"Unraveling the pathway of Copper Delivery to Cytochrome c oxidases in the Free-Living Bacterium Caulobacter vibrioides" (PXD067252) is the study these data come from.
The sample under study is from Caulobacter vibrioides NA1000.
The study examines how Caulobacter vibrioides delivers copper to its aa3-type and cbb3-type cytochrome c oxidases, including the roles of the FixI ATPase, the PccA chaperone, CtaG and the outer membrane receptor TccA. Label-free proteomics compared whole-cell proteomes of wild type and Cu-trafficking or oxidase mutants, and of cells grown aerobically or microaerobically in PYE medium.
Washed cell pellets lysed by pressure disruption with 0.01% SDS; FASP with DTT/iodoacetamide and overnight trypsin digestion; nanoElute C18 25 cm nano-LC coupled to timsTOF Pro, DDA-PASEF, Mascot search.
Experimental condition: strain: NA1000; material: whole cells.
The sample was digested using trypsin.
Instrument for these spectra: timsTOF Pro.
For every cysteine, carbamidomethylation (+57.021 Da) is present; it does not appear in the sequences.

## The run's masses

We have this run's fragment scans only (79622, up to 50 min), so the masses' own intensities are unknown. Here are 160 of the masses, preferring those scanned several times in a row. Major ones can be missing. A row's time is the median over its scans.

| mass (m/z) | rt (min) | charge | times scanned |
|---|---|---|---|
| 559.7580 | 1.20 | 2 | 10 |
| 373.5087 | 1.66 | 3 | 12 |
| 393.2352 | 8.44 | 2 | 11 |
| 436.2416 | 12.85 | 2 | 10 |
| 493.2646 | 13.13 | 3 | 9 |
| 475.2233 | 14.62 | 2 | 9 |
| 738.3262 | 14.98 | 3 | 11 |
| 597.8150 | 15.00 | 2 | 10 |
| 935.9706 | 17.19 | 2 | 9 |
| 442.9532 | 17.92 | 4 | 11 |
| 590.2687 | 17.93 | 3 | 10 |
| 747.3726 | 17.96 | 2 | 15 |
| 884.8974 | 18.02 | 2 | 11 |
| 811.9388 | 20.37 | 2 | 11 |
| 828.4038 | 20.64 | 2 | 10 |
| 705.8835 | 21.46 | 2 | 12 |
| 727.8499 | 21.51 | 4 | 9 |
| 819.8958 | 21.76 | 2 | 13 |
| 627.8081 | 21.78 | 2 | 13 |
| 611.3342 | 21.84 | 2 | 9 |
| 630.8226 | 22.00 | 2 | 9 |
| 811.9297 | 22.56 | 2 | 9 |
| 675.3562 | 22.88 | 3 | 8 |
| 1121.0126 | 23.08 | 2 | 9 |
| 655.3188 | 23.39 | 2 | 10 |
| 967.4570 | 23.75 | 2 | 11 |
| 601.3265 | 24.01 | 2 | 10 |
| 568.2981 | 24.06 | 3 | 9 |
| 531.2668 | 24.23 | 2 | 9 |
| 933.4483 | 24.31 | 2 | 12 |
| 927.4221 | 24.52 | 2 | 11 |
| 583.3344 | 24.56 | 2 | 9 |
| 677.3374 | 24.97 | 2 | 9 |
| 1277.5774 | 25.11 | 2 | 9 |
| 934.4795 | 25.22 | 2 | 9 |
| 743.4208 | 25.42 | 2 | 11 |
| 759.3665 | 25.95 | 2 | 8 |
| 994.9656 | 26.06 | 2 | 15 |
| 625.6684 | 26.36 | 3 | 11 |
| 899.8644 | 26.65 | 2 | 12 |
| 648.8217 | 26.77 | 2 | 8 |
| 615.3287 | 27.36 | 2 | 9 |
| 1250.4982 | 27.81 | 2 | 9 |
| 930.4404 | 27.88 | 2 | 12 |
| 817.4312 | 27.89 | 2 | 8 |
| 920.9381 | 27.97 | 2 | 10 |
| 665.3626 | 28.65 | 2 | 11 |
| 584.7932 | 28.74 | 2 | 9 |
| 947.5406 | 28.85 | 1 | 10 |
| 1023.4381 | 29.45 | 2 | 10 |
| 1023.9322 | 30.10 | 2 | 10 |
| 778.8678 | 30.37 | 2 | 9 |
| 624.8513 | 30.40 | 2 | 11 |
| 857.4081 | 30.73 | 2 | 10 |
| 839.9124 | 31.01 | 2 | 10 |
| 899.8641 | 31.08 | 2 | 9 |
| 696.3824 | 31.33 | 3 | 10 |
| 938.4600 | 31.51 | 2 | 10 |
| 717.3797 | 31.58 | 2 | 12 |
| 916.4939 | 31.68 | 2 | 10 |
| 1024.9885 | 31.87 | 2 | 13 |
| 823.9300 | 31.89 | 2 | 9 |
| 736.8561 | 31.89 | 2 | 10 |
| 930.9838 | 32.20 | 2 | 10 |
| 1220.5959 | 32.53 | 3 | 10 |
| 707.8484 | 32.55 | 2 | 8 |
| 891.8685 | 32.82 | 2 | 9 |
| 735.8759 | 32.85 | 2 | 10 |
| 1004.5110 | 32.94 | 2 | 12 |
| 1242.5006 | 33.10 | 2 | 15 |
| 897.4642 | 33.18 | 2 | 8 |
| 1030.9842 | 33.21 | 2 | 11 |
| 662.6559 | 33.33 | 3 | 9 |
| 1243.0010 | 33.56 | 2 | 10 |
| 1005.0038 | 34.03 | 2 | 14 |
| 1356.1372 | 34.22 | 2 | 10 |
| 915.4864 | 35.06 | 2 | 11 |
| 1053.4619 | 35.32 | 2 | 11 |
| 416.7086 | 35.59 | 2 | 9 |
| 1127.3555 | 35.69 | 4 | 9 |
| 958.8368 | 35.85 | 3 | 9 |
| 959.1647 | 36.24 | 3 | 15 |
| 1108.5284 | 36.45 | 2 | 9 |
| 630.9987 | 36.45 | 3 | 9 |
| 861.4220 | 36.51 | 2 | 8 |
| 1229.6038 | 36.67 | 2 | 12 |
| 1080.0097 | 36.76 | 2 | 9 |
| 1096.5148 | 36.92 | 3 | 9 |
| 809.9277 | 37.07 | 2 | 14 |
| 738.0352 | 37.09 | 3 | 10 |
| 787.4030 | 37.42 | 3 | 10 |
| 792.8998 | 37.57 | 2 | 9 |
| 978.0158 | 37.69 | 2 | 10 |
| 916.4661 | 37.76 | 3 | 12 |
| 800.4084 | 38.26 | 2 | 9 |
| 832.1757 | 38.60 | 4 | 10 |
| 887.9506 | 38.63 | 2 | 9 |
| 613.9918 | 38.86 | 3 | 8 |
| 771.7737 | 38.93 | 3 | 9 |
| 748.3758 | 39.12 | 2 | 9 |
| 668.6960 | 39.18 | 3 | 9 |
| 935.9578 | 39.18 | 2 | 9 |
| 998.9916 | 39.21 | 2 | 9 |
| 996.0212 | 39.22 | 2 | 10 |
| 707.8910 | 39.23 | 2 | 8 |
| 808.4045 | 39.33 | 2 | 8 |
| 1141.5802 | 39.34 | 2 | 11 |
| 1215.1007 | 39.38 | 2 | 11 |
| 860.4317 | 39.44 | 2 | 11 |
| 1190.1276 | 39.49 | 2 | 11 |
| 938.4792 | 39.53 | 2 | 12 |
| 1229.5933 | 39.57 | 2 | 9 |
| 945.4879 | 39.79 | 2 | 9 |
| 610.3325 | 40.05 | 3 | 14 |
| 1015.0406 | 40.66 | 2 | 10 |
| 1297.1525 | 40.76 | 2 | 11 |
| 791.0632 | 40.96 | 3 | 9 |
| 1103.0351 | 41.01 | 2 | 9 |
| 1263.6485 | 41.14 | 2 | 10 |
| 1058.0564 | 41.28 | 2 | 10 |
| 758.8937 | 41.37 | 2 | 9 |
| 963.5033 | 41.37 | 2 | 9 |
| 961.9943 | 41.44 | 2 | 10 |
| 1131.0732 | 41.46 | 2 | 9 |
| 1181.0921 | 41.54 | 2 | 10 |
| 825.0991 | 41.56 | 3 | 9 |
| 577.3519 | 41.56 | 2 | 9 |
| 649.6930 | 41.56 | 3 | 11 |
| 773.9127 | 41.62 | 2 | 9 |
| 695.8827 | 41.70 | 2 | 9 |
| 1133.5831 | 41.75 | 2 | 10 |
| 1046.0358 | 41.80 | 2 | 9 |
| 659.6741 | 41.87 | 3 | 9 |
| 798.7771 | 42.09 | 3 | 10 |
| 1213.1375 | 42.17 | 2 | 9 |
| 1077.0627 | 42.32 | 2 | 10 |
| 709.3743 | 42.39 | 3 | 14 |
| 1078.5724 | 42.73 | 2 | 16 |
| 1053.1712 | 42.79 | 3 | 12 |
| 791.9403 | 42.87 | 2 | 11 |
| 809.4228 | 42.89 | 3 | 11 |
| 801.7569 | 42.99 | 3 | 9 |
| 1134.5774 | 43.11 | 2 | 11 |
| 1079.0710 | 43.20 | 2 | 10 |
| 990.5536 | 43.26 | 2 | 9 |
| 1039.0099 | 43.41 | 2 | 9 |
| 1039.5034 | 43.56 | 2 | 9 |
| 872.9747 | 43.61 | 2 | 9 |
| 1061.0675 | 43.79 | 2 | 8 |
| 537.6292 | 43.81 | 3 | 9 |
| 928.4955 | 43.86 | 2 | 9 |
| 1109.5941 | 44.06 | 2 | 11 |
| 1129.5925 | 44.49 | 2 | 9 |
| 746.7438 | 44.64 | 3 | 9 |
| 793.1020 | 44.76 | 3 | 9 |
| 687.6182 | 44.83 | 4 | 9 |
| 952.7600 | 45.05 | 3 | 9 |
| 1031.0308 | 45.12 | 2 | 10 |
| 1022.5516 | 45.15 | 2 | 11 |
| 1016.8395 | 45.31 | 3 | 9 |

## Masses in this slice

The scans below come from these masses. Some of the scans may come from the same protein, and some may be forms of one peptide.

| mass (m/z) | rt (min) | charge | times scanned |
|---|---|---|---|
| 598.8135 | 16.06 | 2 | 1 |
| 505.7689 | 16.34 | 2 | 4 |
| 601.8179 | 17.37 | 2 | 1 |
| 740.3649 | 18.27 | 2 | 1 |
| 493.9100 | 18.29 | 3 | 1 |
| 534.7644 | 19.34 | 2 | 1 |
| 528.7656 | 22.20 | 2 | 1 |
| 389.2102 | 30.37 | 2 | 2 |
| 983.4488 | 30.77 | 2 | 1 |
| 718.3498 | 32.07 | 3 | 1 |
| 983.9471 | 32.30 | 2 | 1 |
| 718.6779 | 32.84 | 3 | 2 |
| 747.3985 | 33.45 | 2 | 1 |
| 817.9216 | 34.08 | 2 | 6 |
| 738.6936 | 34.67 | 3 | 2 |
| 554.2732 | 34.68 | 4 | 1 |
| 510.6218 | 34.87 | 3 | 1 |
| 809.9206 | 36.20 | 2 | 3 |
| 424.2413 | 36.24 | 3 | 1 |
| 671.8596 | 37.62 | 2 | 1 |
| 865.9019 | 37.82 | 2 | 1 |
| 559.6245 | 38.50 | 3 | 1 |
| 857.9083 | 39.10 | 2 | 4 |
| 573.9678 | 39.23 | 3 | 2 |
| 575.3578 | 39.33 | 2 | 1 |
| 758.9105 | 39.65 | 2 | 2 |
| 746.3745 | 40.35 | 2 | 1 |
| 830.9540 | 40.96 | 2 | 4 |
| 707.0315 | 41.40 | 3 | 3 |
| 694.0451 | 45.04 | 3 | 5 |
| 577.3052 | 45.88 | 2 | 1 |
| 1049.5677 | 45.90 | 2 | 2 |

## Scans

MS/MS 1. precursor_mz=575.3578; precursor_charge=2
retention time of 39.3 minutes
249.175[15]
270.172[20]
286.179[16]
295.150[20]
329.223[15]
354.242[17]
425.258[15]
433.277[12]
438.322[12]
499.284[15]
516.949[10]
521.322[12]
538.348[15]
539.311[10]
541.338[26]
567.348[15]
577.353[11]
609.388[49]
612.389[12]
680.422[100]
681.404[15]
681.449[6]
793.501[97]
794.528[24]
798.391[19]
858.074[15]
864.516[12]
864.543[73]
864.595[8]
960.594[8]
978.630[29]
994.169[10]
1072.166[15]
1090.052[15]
Peak annotations: b3 at 286.18, y2-NH3 at 295.15, y3 at 425.26, y4-NH3 at 521.32, y4 at 538.35, b6 at 541.34, y5 at 609.39, y6 at 680.42, y7 at 793.50, y8 at 864.54, y9-NH3 at 960.59
Suggested sequence: TAIALAALLHR - secure, 99%
Source protein: DUF2855 domain-containing protein (CCNA_03186, A0A0H3CCH5)

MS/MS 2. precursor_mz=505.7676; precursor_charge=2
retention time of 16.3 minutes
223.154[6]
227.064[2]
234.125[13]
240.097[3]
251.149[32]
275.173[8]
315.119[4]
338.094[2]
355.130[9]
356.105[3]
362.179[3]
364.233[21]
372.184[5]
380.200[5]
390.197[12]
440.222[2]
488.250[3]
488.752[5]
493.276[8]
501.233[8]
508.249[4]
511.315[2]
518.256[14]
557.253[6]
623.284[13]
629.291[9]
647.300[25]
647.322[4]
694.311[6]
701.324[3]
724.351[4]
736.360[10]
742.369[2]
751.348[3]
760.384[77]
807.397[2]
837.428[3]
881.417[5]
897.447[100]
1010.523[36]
Peak annotations: a2 at 223.15, b2 at 251.15, y3 at 275.17, b3 at 364.23, y4-H2O at 372.18, y4 at 390.20, y8-H2O++ at 440.22, b4 at 493.28, y5-NH3 at 501.23, internal HLEQ at 508.25, y5 at 518.26, y6-H2O at 629.29, y6 at 647.30, b6 at 736.36, y7-H2O at 742.37, y7 at 760.38, b7 at 807.40, y8 at 897.45, prec at 1010.52
Suggested sequence: LHLEQDAGK - secure, 99%
Source protein: Aspartyl/glutamyl-tRNA(Asn/Gln) amidotransferase subunit B (gatB, Q9A5L1)

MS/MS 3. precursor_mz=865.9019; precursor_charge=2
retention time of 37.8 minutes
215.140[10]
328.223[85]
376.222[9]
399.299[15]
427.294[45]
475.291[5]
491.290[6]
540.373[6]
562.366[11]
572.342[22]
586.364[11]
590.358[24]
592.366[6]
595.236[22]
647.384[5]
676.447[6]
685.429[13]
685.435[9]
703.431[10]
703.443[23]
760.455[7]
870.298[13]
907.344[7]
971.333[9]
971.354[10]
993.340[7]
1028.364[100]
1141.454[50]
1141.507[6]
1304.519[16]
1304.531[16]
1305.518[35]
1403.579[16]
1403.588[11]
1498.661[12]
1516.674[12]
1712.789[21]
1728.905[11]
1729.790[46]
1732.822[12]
Peak annotations: b2 at 215.14, b3 at 328.22, internal LVY at 376.22, a4 at 399.30, b4 at 427.29, a5 at 562.37, b5-H2O at 572.34, b5 at 590.36, y5 at 595.24, b6-H2O at 685.43, b6 at 703.44, b7 at 760.46, y7 at 870.30, y8-CH4SO at 907.34, y8 at 971.35, y9 at 1028.36, y10 at 1141.45, y11 at 1304.52, y12 at 1403.58, y13-H2O at 1498.66, y13 at 1516.67
Suggested sequence: TILVYLGTCDGDM(ox)EK - secure, 99%
Source protein: Aspartyl/glutamyl-tRNA(Asn/Gln) amidotransferase subunit B (gatB, Q9A5L1)

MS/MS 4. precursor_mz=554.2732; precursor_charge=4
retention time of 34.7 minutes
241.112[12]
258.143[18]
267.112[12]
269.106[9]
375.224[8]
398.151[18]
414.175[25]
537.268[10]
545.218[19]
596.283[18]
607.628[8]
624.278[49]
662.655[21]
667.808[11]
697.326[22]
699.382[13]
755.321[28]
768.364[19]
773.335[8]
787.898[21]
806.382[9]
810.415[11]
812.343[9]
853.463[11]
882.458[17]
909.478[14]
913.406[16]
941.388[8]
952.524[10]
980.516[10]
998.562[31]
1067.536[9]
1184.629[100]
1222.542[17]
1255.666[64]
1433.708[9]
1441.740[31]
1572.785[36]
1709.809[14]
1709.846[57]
Peak annotations: internal HM-CO at 241.11, y2-H2O at 258.14, internal HM at 269.11, y3 at 375.22, internal EHM at 398.15, internal FEH at 414.18, internal FEHM at 545.22, b5-H2O at 624.28, y17+++ at 662.66, b6-H2O at 755.32, b6 at 773.34, y9 at 998.56, y11 at 1184.63, y12 at 1255.67, y13 at 1441.74, y14 at 1572.79, y15 at 1709.85
Suggested sequence: EVFEHMWAGEGRPAEIVEK - probable, 90%
Source protein: Aspartyl/glutamyl-tRNA(Asn/Gln) amidotransferase subunit B (gatB, Q9A5L1)

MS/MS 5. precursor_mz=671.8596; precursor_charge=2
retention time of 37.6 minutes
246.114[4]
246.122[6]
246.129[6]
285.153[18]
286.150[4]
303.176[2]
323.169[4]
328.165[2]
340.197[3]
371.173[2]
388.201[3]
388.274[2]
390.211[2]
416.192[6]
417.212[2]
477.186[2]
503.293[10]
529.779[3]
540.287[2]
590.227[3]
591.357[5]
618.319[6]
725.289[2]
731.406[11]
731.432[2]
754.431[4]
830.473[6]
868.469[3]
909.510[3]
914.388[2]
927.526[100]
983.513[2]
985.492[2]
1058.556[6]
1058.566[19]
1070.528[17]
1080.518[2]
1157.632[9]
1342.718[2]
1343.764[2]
Peak annotations: b3 at 285.15, y2-NH3 at 286.15, y2 at 303.18, a4 at 388.20, y3 at 390.21, b4 at 416.19, y4 at 503.29, y9++ at 529.78, y5 at 618.32, y6 at 731.41, y7 at 830.47, y8-H2O at 909.51, y8 at 927.53, y9 at 1058.57, y10 at 1157.63, prec at 1342.72
Suggested sequence: GQVMPVIDLSQR - secure, 99%
Source protein: Chemotaxis protein cheW (CCNA_03120, A0A0H3CCB8)
Likely also present: CLSDNYGFLVR (2+), giving b5 at 590.23, y5 at 591.36, y7 at 868.47, y9 at 1070.53

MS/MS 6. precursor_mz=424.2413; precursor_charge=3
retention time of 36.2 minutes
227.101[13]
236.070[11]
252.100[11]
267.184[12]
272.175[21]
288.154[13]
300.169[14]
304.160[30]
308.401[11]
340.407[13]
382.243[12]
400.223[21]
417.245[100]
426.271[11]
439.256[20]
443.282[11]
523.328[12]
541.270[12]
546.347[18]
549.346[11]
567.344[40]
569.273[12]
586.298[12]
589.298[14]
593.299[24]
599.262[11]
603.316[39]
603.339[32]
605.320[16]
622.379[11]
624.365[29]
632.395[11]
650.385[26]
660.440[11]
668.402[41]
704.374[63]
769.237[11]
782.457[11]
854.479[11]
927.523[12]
Peak annotations: internal WL-CO at 272.18, internal WL at 300.17, y2 at 304.16, y3-NH3 at 400.22, y3 at 417.25, internal PVLE at 439.26, b5-H2O at 549.35, b5 at 567.34, y4-NH3 at 586.30, y4 at 603.32, b6-H2O at 650.39, b6 at 668.40, y5 at 704.37, b7 at 854.48
Suggested sequence: KPVLETWLER - probable, 90%
Source protein: UPF0114 protein CCNA_01088 (CCNA_01088, A0A0H3C751)

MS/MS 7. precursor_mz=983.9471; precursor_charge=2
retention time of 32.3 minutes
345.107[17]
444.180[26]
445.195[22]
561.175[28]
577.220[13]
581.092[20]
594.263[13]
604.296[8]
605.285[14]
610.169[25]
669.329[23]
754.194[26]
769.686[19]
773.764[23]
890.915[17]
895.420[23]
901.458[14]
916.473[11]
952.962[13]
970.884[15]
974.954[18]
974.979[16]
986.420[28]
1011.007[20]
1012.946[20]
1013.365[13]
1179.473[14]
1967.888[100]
Peak annotations: b5-H2O at 444.18, b6 at 577.22, y6 at 604.30, y18++ at 890.92, y9 at 916.47, prec-H2O++ at 974.95, b12 at 1179.47
Suggested sequence: DAGFAN(deam)GQAAM(ox)QAIGEGDVK - favoured, 80%
Source protein: Glucokinase (CCNA_02549, A0A0H3CAT2), if the peptide is right

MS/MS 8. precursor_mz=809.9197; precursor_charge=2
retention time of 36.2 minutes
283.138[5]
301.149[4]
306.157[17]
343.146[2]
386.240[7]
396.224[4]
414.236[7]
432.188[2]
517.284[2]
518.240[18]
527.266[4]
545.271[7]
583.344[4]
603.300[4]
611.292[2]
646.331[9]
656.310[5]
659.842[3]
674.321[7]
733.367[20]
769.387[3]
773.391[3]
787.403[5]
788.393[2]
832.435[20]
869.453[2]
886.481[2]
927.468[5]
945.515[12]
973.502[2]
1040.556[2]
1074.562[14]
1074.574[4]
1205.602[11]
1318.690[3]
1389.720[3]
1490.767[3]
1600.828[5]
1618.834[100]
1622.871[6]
Peak annotations: b4-H2O at 283.14, b4 at 301.15, y2 at 306.16, a5 at 386.24, b5-H2O at 396.22, b5 at 414.24, a6 at 517.28, y4 at 518.24, b6-H2O at 527.27, b6 at 545.27, y10++ at 603.30, y5 at 646.33, b7-H2O at 656.31, y11++ at 659.84, b7 at 674.32, y6 at 733.37, b8-H2O at 769.39, b8 at 787.40, y7 at 832.44, b9 at 886.48, y8 at 945.52, b10 at 973.50, y9 at 1074.56, y10 at 1205.60, y11 at 1318.69, y12 at 1389.72, y13 at 1490.77, prec at 1618.83
Suggested sequence: AGTALMEIVSKPDMR - secure, 99%
Source protein: Aspartyl/glutamyl-tRNA(Asn/Gln) amidotransferase subunit B (gatB, Q9A5L1)

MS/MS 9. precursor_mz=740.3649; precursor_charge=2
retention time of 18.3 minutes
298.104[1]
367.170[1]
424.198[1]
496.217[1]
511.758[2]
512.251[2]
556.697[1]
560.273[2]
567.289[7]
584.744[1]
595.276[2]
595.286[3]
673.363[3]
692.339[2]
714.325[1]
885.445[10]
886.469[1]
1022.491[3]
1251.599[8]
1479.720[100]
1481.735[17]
Peak annotations: y9++ at 511.76, y5 at 560.27, a6 at 567.29, b6 at 595.29, y6 at 673.36, b7 at 692.34, y8 at 885.45, y9 at 1022.49, y12 at 1251.60, prec at 1479.72
Suggested sequence: VEASAHPDIAEGQR - probable, 90%
Source protein: DUF2855 domain-containing protein (CCNA_03186, A0A0H3CCH5)

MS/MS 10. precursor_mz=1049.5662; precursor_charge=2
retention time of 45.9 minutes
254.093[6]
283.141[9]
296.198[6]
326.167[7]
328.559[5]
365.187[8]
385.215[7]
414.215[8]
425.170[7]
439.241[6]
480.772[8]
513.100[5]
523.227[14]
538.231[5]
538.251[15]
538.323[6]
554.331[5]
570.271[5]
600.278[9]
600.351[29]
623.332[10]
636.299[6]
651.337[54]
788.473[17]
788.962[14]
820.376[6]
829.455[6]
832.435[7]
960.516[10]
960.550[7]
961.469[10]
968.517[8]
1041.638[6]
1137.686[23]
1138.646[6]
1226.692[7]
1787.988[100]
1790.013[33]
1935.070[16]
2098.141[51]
Peak annotations: a2 at 283.14, internal PDPD at 425.17, b4 at 523.23, internal PDPDL at 538.25, internal PLVLD at 538.32, y5 at 600.35, internal PDPDLL at 651.34, y14++ at 788.47, b8 at 961.47, y10 at 1137.69, y16 at 1787.99, y17 at 1935.07, prec at 2098.14
Suggested sequence: YFPDPDLLPLVLDPAWVK - probable, 90%
Source protein: Aspartyl/glutamyl-tRNA(Asn/Gln) amidotransferase subunit B (gatB, Q9A5L1)

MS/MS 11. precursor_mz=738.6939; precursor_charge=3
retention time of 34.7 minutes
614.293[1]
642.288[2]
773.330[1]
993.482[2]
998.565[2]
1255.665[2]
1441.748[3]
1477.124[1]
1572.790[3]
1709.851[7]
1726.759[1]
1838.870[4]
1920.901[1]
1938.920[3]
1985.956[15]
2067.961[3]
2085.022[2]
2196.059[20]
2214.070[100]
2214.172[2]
The same neutral mass as scan 4, in a different charge state and at about the same time. Recurring here: scan 4's b6, y9, y12, y13, y14 and y15.
Peak annotations: a5 at 614.29, b5 at 642.29, b6 at 773.33, y17++ at 993.48, y9 at 998.57, y12 at 1255.67, y13 at 1441.75, y14 at 1572.79, y15 at 1709.85, b15 at 1726.76, b17-H2O at 1920.90, b17 at 1938.92, y17 at 1985.96, b18 at 2067.96, y18 at 2085.02, prec at 2214.07
Suggested sequence: EVFEHMWAGEGRPAEIVEK - secure, 99%
Source protein: Aspartyl/glutamyl-tRNA(Asn/Gln) amidotransferase subunit B (gatB, Q9A5L1)

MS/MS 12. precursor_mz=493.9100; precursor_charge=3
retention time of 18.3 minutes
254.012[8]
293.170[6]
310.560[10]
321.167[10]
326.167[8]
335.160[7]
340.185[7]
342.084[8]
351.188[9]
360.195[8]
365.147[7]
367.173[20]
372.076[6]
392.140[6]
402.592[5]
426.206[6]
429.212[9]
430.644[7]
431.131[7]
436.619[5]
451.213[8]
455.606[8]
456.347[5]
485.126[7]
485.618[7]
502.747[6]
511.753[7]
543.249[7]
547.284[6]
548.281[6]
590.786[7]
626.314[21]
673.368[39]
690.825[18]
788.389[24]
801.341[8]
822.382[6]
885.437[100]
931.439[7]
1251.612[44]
The same neutral mass as scan 9, in a different charge state and at about the same time. Shared peaks include that scan's y6, y8, y9++ and y12.
Peak annotations: internal PDI at 326.17, y3 at 360.20, internal ASAH at 367.17, y9-H2O++ at 502.75, y9++ at 511.75, y5-NH3 at 543.25, y11++ at 590.79, y12++ at 626.31, y6 at 673.37, y13++ at 690.83, y7 at 788.39, y8 at 885.44, y12 at 1251.61
Suggested sequence: VEASAHPDIAEGQR - secure, 99%
Source protein: DUF2855 domain-containing protein (CCNA_03186, A0A0H3CCH5)

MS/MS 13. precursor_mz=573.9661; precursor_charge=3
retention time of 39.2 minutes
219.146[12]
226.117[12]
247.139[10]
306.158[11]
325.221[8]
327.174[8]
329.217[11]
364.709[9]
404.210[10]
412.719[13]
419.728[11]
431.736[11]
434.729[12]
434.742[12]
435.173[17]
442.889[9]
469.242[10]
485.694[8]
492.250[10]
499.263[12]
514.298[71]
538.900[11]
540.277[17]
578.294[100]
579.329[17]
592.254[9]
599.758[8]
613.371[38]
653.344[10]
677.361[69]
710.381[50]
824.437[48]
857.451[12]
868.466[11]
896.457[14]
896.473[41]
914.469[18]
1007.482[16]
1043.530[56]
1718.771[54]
Peak annotations: b2-H2O at 226.12, y3-CH4SO at 329.22, y7-NH3++ at 404.21, y7++ at 412.72, b4 at 469.24, y5-CH4SO at 514.30, b5 at 540.28, y5 at 578.29, y6 at 677.36, b7 at 710.38, y7 at 824.44, a8 at 868.47, b8 at 896.46, b9 at 1043.53
Suggested sequence: DKPQALGWFVGQVM(ox)K - probable, 90%
Source protein: Aspartyl/glutamyl-tRNA(Asn/Gln) amidotransferase subunit B (gatB, Q9A5L1)

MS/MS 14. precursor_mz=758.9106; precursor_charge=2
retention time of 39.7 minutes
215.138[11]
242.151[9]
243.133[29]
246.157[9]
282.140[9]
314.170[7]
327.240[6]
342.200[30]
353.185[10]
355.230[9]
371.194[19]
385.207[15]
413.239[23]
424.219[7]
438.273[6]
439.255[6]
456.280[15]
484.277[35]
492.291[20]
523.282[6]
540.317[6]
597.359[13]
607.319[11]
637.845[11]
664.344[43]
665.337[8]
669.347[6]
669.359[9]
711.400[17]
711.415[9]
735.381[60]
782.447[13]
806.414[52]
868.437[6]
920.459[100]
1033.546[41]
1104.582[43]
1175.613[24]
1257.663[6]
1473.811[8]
Peak annotations: a2 at 215.14, internal VAA at 242.15, b2 at 243.13, y2 at 246.16, b3 at 342.20, internal EVAA at 371.19, b4 at 413.24, a5 at 456.28, b5 at 484.28, y4 at 492.29, b6 at 597.36, y5 at 607.32, y13++ at 637.85, y6 at 664.34, b7 at 711.40, y7 at 735.38, b8 at 782.45, y8 at 806.41, y9 at 920.46, y10 at 1033.55, y11 at 1104.58, y12 at 1175.61, y13-NH3 at 1257.66
Suggested sequence: IEVAALNAAGDFVAR - secure, 99%
Source protein: Glucokinase (CCNA_02549, A0A0H3CAT2)

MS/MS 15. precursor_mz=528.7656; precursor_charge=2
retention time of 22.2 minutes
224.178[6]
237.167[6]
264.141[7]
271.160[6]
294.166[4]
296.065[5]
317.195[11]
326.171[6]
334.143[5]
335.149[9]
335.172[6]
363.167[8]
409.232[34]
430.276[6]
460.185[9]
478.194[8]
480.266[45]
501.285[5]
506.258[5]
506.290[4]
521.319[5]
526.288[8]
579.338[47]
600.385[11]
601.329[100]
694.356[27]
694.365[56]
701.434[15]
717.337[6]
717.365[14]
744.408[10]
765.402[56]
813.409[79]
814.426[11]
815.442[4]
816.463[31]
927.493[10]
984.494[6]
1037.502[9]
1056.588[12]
Peak annotations: y2-H2O at 294.17, internal FAD at 334.14, a4 at 335.17, b4 at 363.17, y3 at 409.23, b5-H2O at 460.19, b5 at 478.19, y4 at 480.27, y5 at 579.34, y6 at 694.37, y7 at 765.40
Suggested sequence: SGFADVAPHR - secure, 99%
Source protein: DUF2855 domain-containing protein (CCNA_03186, A0A0H3CCH5)
Likely also present: LKDTVALAAR (2+), giving y3 at 317.20, y4 at 430.28, y6 at 600.39, y7 at 701.43, y8 at 816.46

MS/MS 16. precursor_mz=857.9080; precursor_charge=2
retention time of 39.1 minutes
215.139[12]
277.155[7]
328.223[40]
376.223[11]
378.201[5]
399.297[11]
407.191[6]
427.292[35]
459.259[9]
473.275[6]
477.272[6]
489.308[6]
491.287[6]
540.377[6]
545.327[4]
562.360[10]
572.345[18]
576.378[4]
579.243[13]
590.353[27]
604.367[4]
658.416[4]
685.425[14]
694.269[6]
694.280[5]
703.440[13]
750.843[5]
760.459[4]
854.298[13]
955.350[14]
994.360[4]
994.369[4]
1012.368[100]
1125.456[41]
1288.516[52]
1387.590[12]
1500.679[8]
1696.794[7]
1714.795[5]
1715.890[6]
Relative to scan 3, the neutral mass is about 15.99 Da lighter. The peaks in common include that scan's b2, b3, b4, b5, b6 and b7. Shifted by that mass: that scan's y5 to 579.24, y7 to 854.30, y8 to 955.35, y9 to 1012.37, y10 to 1125.46.
Peak annotations: b2 at 215.14, internal YL at 277.16, b3 at 328.22, internal LVY at 376.22, a4 at 399.30, y3 at 407.19, b4 at 427.29, internal ILVY at 489.31, a5 at 562.36, b5-H2O at 572.35, y5 at 579.24, b5 at 590.35, b6-H2O at 685.43, y6 at 694.27, b6 at 703.44, y13++ at 750.84, b7 at 760.46, y7 at 854.30, y8 at 955.35, y9-H2O at 994.36, y9 at 1012.37, y10 at 1125.46, y11 at 1288.52, y12 at 1387.59, y13 at 1500.68, prec at 1714.80
Suggested sequence: TILVYLGTCDGDMEK - secure, 99%
Source protein: Aspartyl/glutamyl-tRNA(Asn/Gln) amidotransferase subunit B (gatB, Q9A5L1)

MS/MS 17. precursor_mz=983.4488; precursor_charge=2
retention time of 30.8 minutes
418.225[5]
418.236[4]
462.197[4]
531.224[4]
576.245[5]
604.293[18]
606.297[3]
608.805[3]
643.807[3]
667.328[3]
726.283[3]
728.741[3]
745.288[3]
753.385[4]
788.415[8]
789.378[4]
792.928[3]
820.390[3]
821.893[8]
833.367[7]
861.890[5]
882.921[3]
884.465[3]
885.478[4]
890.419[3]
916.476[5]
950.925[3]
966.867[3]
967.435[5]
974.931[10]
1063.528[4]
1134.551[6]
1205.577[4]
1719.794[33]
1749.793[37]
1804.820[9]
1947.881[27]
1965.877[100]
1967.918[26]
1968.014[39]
Peak annotations: y4 at 418.23, b5 at 462.20, b6 at 576.25, y6 at 604.29, y13++ at 667.33, y8 at 788.42, y18++ at 890.42, y9 at 916.48, prec-NH3++ at 974.93, y10 at 1063.53, y11 at 1134.55, y12 at 1205.58
Suggested sequence: DAGFANGQAAM(ox)QAIGEGDVK - secure, 99%
Source protein: Glucokinase (CCNA_02549, A0A0H3CAT2)

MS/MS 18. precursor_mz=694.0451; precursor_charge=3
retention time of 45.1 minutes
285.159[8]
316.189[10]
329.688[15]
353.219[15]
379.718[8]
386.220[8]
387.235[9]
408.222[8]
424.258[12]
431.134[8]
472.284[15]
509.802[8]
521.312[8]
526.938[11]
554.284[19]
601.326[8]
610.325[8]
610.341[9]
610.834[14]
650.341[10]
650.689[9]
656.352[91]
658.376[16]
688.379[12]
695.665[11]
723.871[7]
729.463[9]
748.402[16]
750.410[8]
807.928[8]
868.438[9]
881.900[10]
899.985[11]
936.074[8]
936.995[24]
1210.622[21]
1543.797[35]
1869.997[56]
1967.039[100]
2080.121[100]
Peak annotations: b4 at 353.22, internal PAAIA at 424.26, y4 at 472.28, internal PAAIAP at 521.31, y5 at 601.33, b12++ at 610.33, y18+++ at 656.35, prec-NH3+++ at 688.38, y12++ at 723.87, y6 at 748.40, y14++ at 807.93, y16++ at 899.99, y10 at 1210.62, y13 at 1543.80, y17 at 1870.00, y18 at 1967.04, prec at 2080.12
Suggested sequence: LPAAIAPHVFSDIFETPVR - secure, 99%
Source protein: Glucokinase (CCNA_02549, A0A0H3CAT2)

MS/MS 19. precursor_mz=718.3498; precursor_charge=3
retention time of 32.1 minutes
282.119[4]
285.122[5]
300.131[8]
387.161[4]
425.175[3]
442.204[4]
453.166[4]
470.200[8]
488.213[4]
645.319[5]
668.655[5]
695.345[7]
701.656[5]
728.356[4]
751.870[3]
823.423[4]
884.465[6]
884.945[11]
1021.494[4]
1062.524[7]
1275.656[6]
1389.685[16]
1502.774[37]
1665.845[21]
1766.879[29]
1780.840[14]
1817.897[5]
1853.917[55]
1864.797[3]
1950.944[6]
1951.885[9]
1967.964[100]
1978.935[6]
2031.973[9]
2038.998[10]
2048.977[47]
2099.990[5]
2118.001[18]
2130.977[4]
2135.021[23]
Peak annotations: b3-H2O at 282.12, b3 at 300.13, b4 at 387.16, b5-H2O at 470.20, b5 at 488.21, y12++ at 695.35, y9 at 1062.52, y11 at 1275.66, y12 at 1389.69, y13 at 1502.77, y14 at 1665.85, y15 at 1766.88, y16 at 1853.92, y17-NH3 at 1950.94, y17 at 1967.96, b18 at 1978.94, y18 at 2039.00
Suggested sequence: NANSTYLNGRPFGENLETR - secure, 99%
Source protein: Glucokinase (CCNA_02549, A0A0H3CAT2)

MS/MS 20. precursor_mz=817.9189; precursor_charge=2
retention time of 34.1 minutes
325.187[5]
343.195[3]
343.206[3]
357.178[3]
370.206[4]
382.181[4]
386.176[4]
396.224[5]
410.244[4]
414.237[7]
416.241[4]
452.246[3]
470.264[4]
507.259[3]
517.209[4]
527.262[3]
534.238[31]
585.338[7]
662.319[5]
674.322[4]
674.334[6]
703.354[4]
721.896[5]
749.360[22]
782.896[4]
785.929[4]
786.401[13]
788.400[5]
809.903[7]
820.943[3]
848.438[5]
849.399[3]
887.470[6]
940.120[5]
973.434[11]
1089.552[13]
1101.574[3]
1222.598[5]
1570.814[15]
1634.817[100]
Relative to scan 8, this peptide measures about 16.00 Da heavier. Shared peaks include scan 8's b5 and b7. Moved by the same mass: scan 8's y4 to 534.24, y5 to 662.32, y6 to 749.36, y7 to 848.44.
Peak annotations: b5-H2O at 396.22, b5 at 414.24, y4-NH3 at 517.21, b6-H2O at 527.26, y4 at 534.24, y5 at 662.32, b7 at 674.32, y12++ at 703.35, y6 at 749.36, y7 at 848.44
Suggested sequence: AGTALMEIVSKPDM(ox)R - secure, 98%
Source protein: Aspartyl/glutamyl-tRNA(Asn/Gln) amidotransferase subunit B (gatB, Q9A5L1)

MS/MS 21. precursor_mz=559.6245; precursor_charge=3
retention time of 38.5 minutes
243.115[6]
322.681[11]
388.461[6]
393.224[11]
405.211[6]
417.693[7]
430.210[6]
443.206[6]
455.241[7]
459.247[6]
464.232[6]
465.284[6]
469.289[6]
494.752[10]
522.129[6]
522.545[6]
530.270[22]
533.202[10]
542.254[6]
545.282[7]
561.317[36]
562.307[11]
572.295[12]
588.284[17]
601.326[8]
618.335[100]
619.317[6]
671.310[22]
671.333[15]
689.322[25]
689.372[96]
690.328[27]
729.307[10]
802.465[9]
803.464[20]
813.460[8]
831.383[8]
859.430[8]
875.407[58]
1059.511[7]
Peak annotations: y3 at 393.22, b4 at 459.25, b8++ at 494.75, b9++ at 530.27, y5 at 561.32, b5 at 588.28, y6 at 618.34, b6-H2O at 671.31, b6 at 689.32, y7 at 689.37, y8 at 802.47, b7 at 875.41, b9 at 1059.51
Suggested sequence: KGCLETWIAGPAFAR - secure, 99%
Source protein: Glucokinase (CCNA_02549, A0A0H3CAT2)

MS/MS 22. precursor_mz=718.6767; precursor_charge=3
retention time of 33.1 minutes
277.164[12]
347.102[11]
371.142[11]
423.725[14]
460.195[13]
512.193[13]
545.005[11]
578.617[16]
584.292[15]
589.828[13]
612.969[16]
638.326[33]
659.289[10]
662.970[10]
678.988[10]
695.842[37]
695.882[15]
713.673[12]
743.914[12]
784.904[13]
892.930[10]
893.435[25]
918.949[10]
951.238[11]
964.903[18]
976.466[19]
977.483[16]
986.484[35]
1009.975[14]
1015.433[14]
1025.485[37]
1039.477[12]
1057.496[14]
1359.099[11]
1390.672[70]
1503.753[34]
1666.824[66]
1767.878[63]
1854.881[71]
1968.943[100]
Peak annotations: y12++ at 695.84, y16-H2O++ at 918.95, y17-NH3++ at 976.47, y12 at 1390.67, y13 at 1503.75, y14 at 1666.82, y15 at 1767.88, y16 at 1854.88, y17 at 1968.94
Suggested sequence: NANSTYLNGRPFGEDLETR - probable, 90%
Source protein: Glucokinase (CCNA_02549, A0A0H3CAT2) (or a close relative)

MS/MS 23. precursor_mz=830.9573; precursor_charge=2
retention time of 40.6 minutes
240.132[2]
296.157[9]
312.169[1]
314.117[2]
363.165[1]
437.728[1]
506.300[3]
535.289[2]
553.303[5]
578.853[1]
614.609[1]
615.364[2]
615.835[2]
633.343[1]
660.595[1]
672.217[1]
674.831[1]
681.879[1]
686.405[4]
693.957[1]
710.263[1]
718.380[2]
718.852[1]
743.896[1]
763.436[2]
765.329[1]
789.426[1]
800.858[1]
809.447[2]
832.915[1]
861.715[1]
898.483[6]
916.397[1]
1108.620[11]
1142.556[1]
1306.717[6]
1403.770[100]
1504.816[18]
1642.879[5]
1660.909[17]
Peak annotations: b3-H2O at 240.13, internal PPTPL at 506.30, b6-H2O at 535.29, b6 at 553.30, y5 at 615.36, y6 at 686.41, y14-H2O++ at 743.90, b8 at 763.44, y8 at 898.48, y10 at 1108.62, y12 at 1306.72, y13 at 1403.77, y14 at 1504.82, prec at 1660.91
Suggested sequence: GVTPPTPLPDAPPFVR - probable, 90%
Source protein: Chemotaxis protein cheW (CCNA_03120, A0A0H3CCB8)

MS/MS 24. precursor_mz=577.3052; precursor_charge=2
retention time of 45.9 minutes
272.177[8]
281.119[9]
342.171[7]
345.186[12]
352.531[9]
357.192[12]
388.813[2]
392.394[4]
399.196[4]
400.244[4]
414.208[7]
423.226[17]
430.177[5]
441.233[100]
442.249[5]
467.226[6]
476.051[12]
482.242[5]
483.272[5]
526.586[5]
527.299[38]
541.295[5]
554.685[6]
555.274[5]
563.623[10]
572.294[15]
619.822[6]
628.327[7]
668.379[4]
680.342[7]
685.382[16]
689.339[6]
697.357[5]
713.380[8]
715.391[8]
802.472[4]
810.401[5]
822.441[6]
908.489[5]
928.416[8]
Peak annotations: internal AVW at 357.19, b4 at 414.21, y4-H2O at 423.23, y4 at 441.23, b5 at 527.30, a6 at 685.38, b6 at 713.38
Suggested sequence: GAVWLWPPEV - probable, 90%
Source protein: Glucokinase (CCNA_02549, A0A0H3CAT2)

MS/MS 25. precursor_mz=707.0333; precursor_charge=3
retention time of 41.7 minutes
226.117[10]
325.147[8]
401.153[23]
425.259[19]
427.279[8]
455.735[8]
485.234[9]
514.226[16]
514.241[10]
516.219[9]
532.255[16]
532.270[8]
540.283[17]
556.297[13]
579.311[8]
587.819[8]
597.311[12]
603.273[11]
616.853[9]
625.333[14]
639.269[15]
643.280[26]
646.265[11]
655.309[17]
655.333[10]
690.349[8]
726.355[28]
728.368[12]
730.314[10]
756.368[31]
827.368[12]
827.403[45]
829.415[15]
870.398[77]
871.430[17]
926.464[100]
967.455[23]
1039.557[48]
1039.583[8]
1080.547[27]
Peak annotations: b13++ at 597.31, b14++ at 690.35, y7 at 926.46
Suggested sequence: AVHGDSSGVRGAVWLWPPEV - outside chance, 35%
Source protein: Glucokinase (CCNA_02549, A0A0H3CAT2), if the peptide is right

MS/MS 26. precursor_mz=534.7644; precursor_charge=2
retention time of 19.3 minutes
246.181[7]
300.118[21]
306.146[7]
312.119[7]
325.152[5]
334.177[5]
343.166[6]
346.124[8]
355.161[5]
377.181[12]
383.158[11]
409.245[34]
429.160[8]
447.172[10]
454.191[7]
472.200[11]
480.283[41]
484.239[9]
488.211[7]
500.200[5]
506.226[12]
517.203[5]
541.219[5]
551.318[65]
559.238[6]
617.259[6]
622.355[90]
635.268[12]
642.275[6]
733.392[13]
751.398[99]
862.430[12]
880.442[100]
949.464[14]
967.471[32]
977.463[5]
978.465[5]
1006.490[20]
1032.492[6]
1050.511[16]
Peak annotations: y2 at 246.18, b3-H2O at 300.12, internal AAY at 306.15, internal AYV at 334.18, internal SEE at 346.12, internal AAAY at 377.18, y3 at 409.25, b4-H2O at 429.16, b4 at 447.17, y4 at 480.28, y9++ at 484.24, b5-H2O at 500.20, y5 at 551.32, y6 at 622.36, b7-H2O at 642.28, y7-H2O at 733.39, y7 at 751.40, y8-H2O at 862.43, y8 at 880.44, y9-H2O at 949.46, y9 at 967.47
Suggested sequence: TSEEAAAYVK - secure, 99%
Source protein: Aspartyl/glutamyl-tRNA(Asn/Gln) amidotransferase subunit B (gatB, Q9A5L1)

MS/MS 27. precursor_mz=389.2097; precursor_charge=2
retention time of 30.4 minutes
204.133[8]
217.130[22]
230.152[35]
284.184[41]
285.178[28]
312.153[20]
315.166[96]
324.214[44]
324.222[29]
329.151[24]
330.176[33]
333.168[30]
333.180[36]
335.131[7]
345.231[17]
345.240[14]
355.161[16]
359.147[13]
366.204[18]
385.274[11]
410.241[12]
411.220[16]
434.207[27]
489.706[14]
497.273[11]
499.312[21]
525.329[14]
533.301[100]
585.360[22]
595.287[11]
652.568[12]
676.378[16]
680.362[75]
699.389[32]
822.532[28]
Peak annotations: none made
Suggested sequence: no reliable match

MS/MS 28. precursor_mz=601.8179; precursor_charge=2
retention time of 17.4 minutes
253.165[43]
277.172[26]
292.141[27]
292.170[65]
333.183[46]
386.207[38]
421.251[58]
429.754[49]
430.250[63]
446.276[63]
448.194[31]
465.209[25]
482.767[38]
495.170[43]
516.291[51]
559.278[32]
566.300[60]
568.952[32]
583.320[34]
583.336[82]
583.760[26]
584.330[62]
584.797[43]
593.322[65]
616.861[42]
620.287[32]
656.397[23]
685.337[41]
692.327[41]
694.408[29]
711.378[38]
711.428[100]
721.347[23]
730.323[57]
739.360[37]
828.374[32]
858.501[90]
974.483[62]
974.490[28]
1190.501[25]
Peak annotations: y5++ at 292.17, y7++ at 429.75, y4 at 446.28, y10++ at 566.30, y5 at 583.34, y6-NH3 at 694.41, y6 at 711.43, b7-H2O at 739.36, y7 at 858.50
Suggested sequence: ATGDFKHLGTR - secure, 99%
Source protein: Aspartyl/glutamyl-tRNA(Asn/Gln) amidotransferase subunit B (gatB, Q9A5L1)

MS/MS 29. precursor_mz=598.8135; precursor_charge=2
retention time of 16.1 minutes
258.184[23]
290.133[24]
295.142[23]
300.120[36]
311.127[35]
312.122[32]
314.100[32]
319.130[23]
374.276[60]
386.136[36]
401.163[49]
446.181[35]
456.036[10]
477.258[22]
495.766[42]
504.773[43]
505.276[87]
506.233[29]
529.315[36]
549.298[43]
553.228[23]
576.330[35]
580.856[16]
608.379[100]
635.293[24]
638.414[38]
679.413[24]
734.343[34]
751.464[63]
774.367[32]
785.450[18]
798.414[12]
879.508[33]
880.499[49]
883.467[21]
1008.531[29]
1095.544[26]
Against scan 26, the neutral mass is about 128.10 Da heavier. Shifted by that mass: scan 26's y2 to 374.28 (y3 here), y4 to 608.38 (y5 here), y5 to 679.41 (y6 here), y7 to 879.51 (y8 here), y8 to 1008.53 (y9 here).
Peak annotations: y2-NH3 at 258.18, a3 at 290.13, b3-H2O at 300.12, y3 at 374.28, y9-H2O++ at 495.77, y9++ at 504.77, y5 at 608.38, y6 at 679.41, y8 at 879.51, y9 at 1008.53
Suggested sequence: TSEEAAAYVKK - secure, 99%
Source protein: Aspartyl/glutamyl-tRNA(Asn/Gln) amidotransferase subunit B (gatB, Q9A5L1)

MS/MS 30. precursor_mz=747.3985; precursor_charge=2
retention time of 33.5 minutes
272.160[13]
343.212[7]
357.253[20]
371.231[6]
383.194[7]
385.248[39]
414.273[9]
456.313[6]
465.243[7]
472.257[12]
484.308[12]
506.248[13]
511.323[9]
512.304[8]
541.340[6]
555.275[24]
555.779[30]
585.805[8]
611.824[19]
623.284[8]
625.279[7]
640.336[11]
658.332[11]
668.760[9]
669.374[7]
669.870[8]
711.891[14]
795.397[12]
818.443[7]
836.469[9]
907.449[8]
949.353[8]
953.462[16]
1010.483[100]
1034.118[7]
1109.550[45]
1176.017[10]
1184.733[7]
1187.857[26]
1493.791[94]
Peak annotations: b3 at 272.16, y3 at 343.21, a4 at 357.25, b4 at 385.25, y4 at 472.26, b5 at 484.31, b6 at 541.34, y10++ at 555.28, y10++ 13C at 555.78, b12++ at 611.82, y5-H2O at 640.34, y5 at 658.33, y13++ at 711.89, y6 at 795.40, b9-H2O at 818.44, b9 at 836.47, y8 at 953.46, y9 at 1010.48, y10 at 1109.55, prec at 1493.79
Suggested sequence: ASILVGGTHWEAPR - secure, 99%
Source protein: DUF2855 domain-containing protein (CCNA_03186, A0A0H3CCH5)

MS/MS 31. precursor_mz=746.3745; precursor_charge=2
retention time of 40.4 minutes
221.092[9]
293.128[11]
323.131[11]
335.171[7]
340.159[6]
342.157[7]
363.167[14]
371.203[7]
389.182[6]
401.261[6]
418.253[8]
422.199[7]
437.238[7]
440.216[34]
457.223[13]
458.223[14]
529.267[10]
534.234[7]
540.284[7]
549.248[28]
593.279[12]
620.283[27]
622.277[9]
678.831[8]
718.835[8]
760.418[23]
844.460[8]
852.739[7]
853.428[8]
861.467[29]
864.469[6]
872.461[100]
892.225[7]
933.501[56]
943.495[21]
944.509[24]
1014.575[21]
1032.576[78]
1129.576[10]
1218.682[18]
Peak annotations: b2 at 221.09, a4 at 335.17, b4 at 363.17, y5 at 529.27, b5 at 549.25, b6 at 620.28, y8 at 872.46, y9 at 943.50, y10 at 1129.58
Suggested sequence: YGAAWAPFVADAPR - probable, 90%
Source protein: DUF2855 domain-containing protein (CCNA_03186, A0A0H3CCH5)

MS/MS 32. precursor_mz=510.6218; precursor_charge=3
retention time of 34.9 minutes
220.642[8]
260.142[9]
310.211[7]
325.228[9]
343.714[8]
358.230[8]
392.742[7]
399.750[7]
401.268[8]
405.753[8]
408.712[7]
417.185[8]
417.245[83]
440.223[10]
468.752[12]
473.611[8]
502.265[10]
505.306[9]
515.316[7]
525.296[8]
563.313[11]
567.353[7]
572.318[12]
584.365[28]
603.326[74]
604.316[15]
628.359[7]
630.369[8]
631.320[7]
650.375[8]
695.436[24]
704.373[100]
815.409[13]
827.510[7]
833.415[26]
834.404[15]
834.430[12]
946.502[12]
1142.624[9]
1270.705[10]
Compared with scan 6, this peptide measures about 259.14 Da heavier. The peaks in common include scan 6's y3, y4 and y5.
Peak annotations: b2 at 260.14, internal PVL at 310.21, y3 at 417.25, b5 at 584.37, y4 at 603.33, y5 at 704.37, y6-H2O at 815.41, y6 at 833.42, y7 at 946.50, y9 at 1142.62, y10 at 1270.71
Suggested sequence: MKKPVLETWLER - secure, 99%
Source protein: UPF0114 protein CCNA_01088 (CCNA_01088, A0A0H3C751)

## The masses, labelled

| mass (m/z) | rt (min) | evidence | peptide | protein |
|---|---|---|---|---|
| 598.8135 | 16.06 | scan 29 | TSEEAAAYVKK | gatB |
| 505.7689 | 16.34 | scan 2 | LHLEQDAGK | gatB |
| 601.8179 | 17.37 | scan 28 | ATGDFKHLGTR | gatB |
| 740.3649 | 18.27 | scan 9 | VEASAHPDIAEGQR | DUF2855 domain-containing protein (A0A0H3CCH5) |
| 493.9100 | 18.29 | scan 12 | VEASAHPDIAEGQR | DUF2855 domain-containing protein (A0A0H3CCH5) |
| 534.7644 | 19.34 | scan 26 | TSEEAAAYVK | gatB |
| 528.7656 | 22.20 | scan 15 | SGFADVAPHR | DUF2855 domain-containing protein (A0A0H3CCH5) |
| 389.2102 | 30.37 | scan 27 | unknown | - |
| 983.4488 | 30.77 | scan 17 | DAGFANGQAAM(ox)QAIGEGDVK | Glucokinase (A0A0H3CAT2) |
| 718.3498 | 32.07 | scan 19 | NANSTYLNGRPFGENLETR | Glucokinase (A0A0H3CAT2) |
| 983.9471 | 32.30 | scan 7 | DAGFAN(deam)GQAAM(ox)QAIGEGDVK (uncertain) | Glucokinase (A0A0H3CAT2), if the peptide is right |
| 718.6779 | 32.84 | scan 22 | NANSTYLNGRPFGEDLETR | Glucokinase (A0A0H3CAT2) (or a close relative) |
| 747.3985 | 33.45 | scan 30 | ASILVGGTHWEAPR | DUF2855 domain-containing protein (A0A0H3CCH5) |
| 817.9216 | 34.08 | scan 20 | AGTALMEIVSKPDM(ox)R | gatB |
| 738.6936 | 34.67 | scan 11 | EVFEHMWAGEGRPAEIVEK | gatB |
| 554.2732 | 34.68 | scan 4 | EVFEHMWAGEGRPAEIVEK | gatB |
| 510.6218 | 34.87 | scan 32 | MKKPVLETWLER | UPF0114 protein CCNA_01088 (A0A0H3C751) |
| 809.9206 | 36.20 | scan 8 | AGTALMEIVSKPDMR | gatB |
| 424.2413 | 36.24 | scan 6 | KPVLETWLER | UPF0114 protein CCNA_01088 (A0A0H3C751) |
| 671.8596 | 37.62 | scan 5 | GQVMPVIDLSQR | Chemotaxis protein cheW (A0A0H3CCB8) |
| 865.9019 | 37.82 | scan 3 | TILVYLGTCDGDM(ox)EK | gatB |
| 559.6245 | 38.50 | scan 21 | KGCLETWIAGPAFAR | Glucokinase (A0A0H3CAT2) |
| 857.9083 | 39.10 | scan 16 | TILVYLGTCDGDMEK | gatB |
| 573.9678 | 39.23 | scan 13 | DKPQALGWFVGQVM(ox)K | gatB |
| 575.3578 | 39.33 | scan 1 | TAIALAALLHR | DUF2855 domain-containing protein (A0A0H3CCH5) |
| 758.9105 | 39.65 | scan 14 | IEVAALNAAGDFVAR | Glucokinase (A0A0H3CAT2) |
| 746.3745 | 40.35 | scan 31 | YGAAWAPFVADAPR | DUF2855 domain-containing protein (A0A0H3CCH5) |
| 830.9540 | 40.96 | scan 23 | GVTPPTPLPDAPPFVR | Chemotaxis protein cheW (A0A0H3CCB8) |
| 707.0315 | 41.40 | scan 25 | AVHGDSSGVRGAVWLWPPEV (only a guess) | Glucokinase (A0A0H3CAT2), if the peptide is right |
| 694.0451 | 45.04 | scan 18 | LPAAIAPHVFSDIFETPVR | Glucokinase (A0A0H3CAT2) |
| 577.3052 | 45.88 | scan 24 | GAVWLWPPEV | Glucokinase (A0A0H3CAT2) |
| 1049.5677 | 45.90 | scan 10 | YFPDPDLLPLVLDPAWVK | gatB |

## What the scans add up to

- Scans 1, 9, 12, 15, 30 and 31: 5 peptides of DUF2855 domain-containing protein (CCNA_03186, A0A0H3CCH5). These scans cover residues 96-109, 129-138, 198-208, 275-288 and 323-336 of its 371 residues.
- Scans 2, 3, 4, 8, 10, 11, 13, 16, 20, 26, 28 and 29: 9 peptides of Aspartyl/glutamyl-tRNA(Asn/Gln) amidotransferase subunit B (gatB, Q9A5L1). These scans cover residues 134-142, 159-184, 187-201, 223-233, 294-311, 412-430 and 462-476 of its 498 residues.
- Scans 5 and 23: 2 peptides of Chemotaxis protein cheW (CCNA_03120, A0A0H3CCB8). These scans cover residues 37-52 and 59-70 of its 158 residues.
- Scans 6 and 32: 2 peptides of UPF0114 protein CCNA_01088 (CCNA_01088, A0A0H3C751). These scans cover residues 1-12 of its 175 residues.
- Scans 14, 17, 18, 19, 21, 22 and 24: 7 peptides of Glucokinase (CCNA_02549, A0A0H3CAT2). These scans cover residues 13-27, 78-96, 179-213, 257-275 and 287-296 of its 296 residues. 1 of the peptides could also come from a close relative. Scans 7 and 25 may belong here too.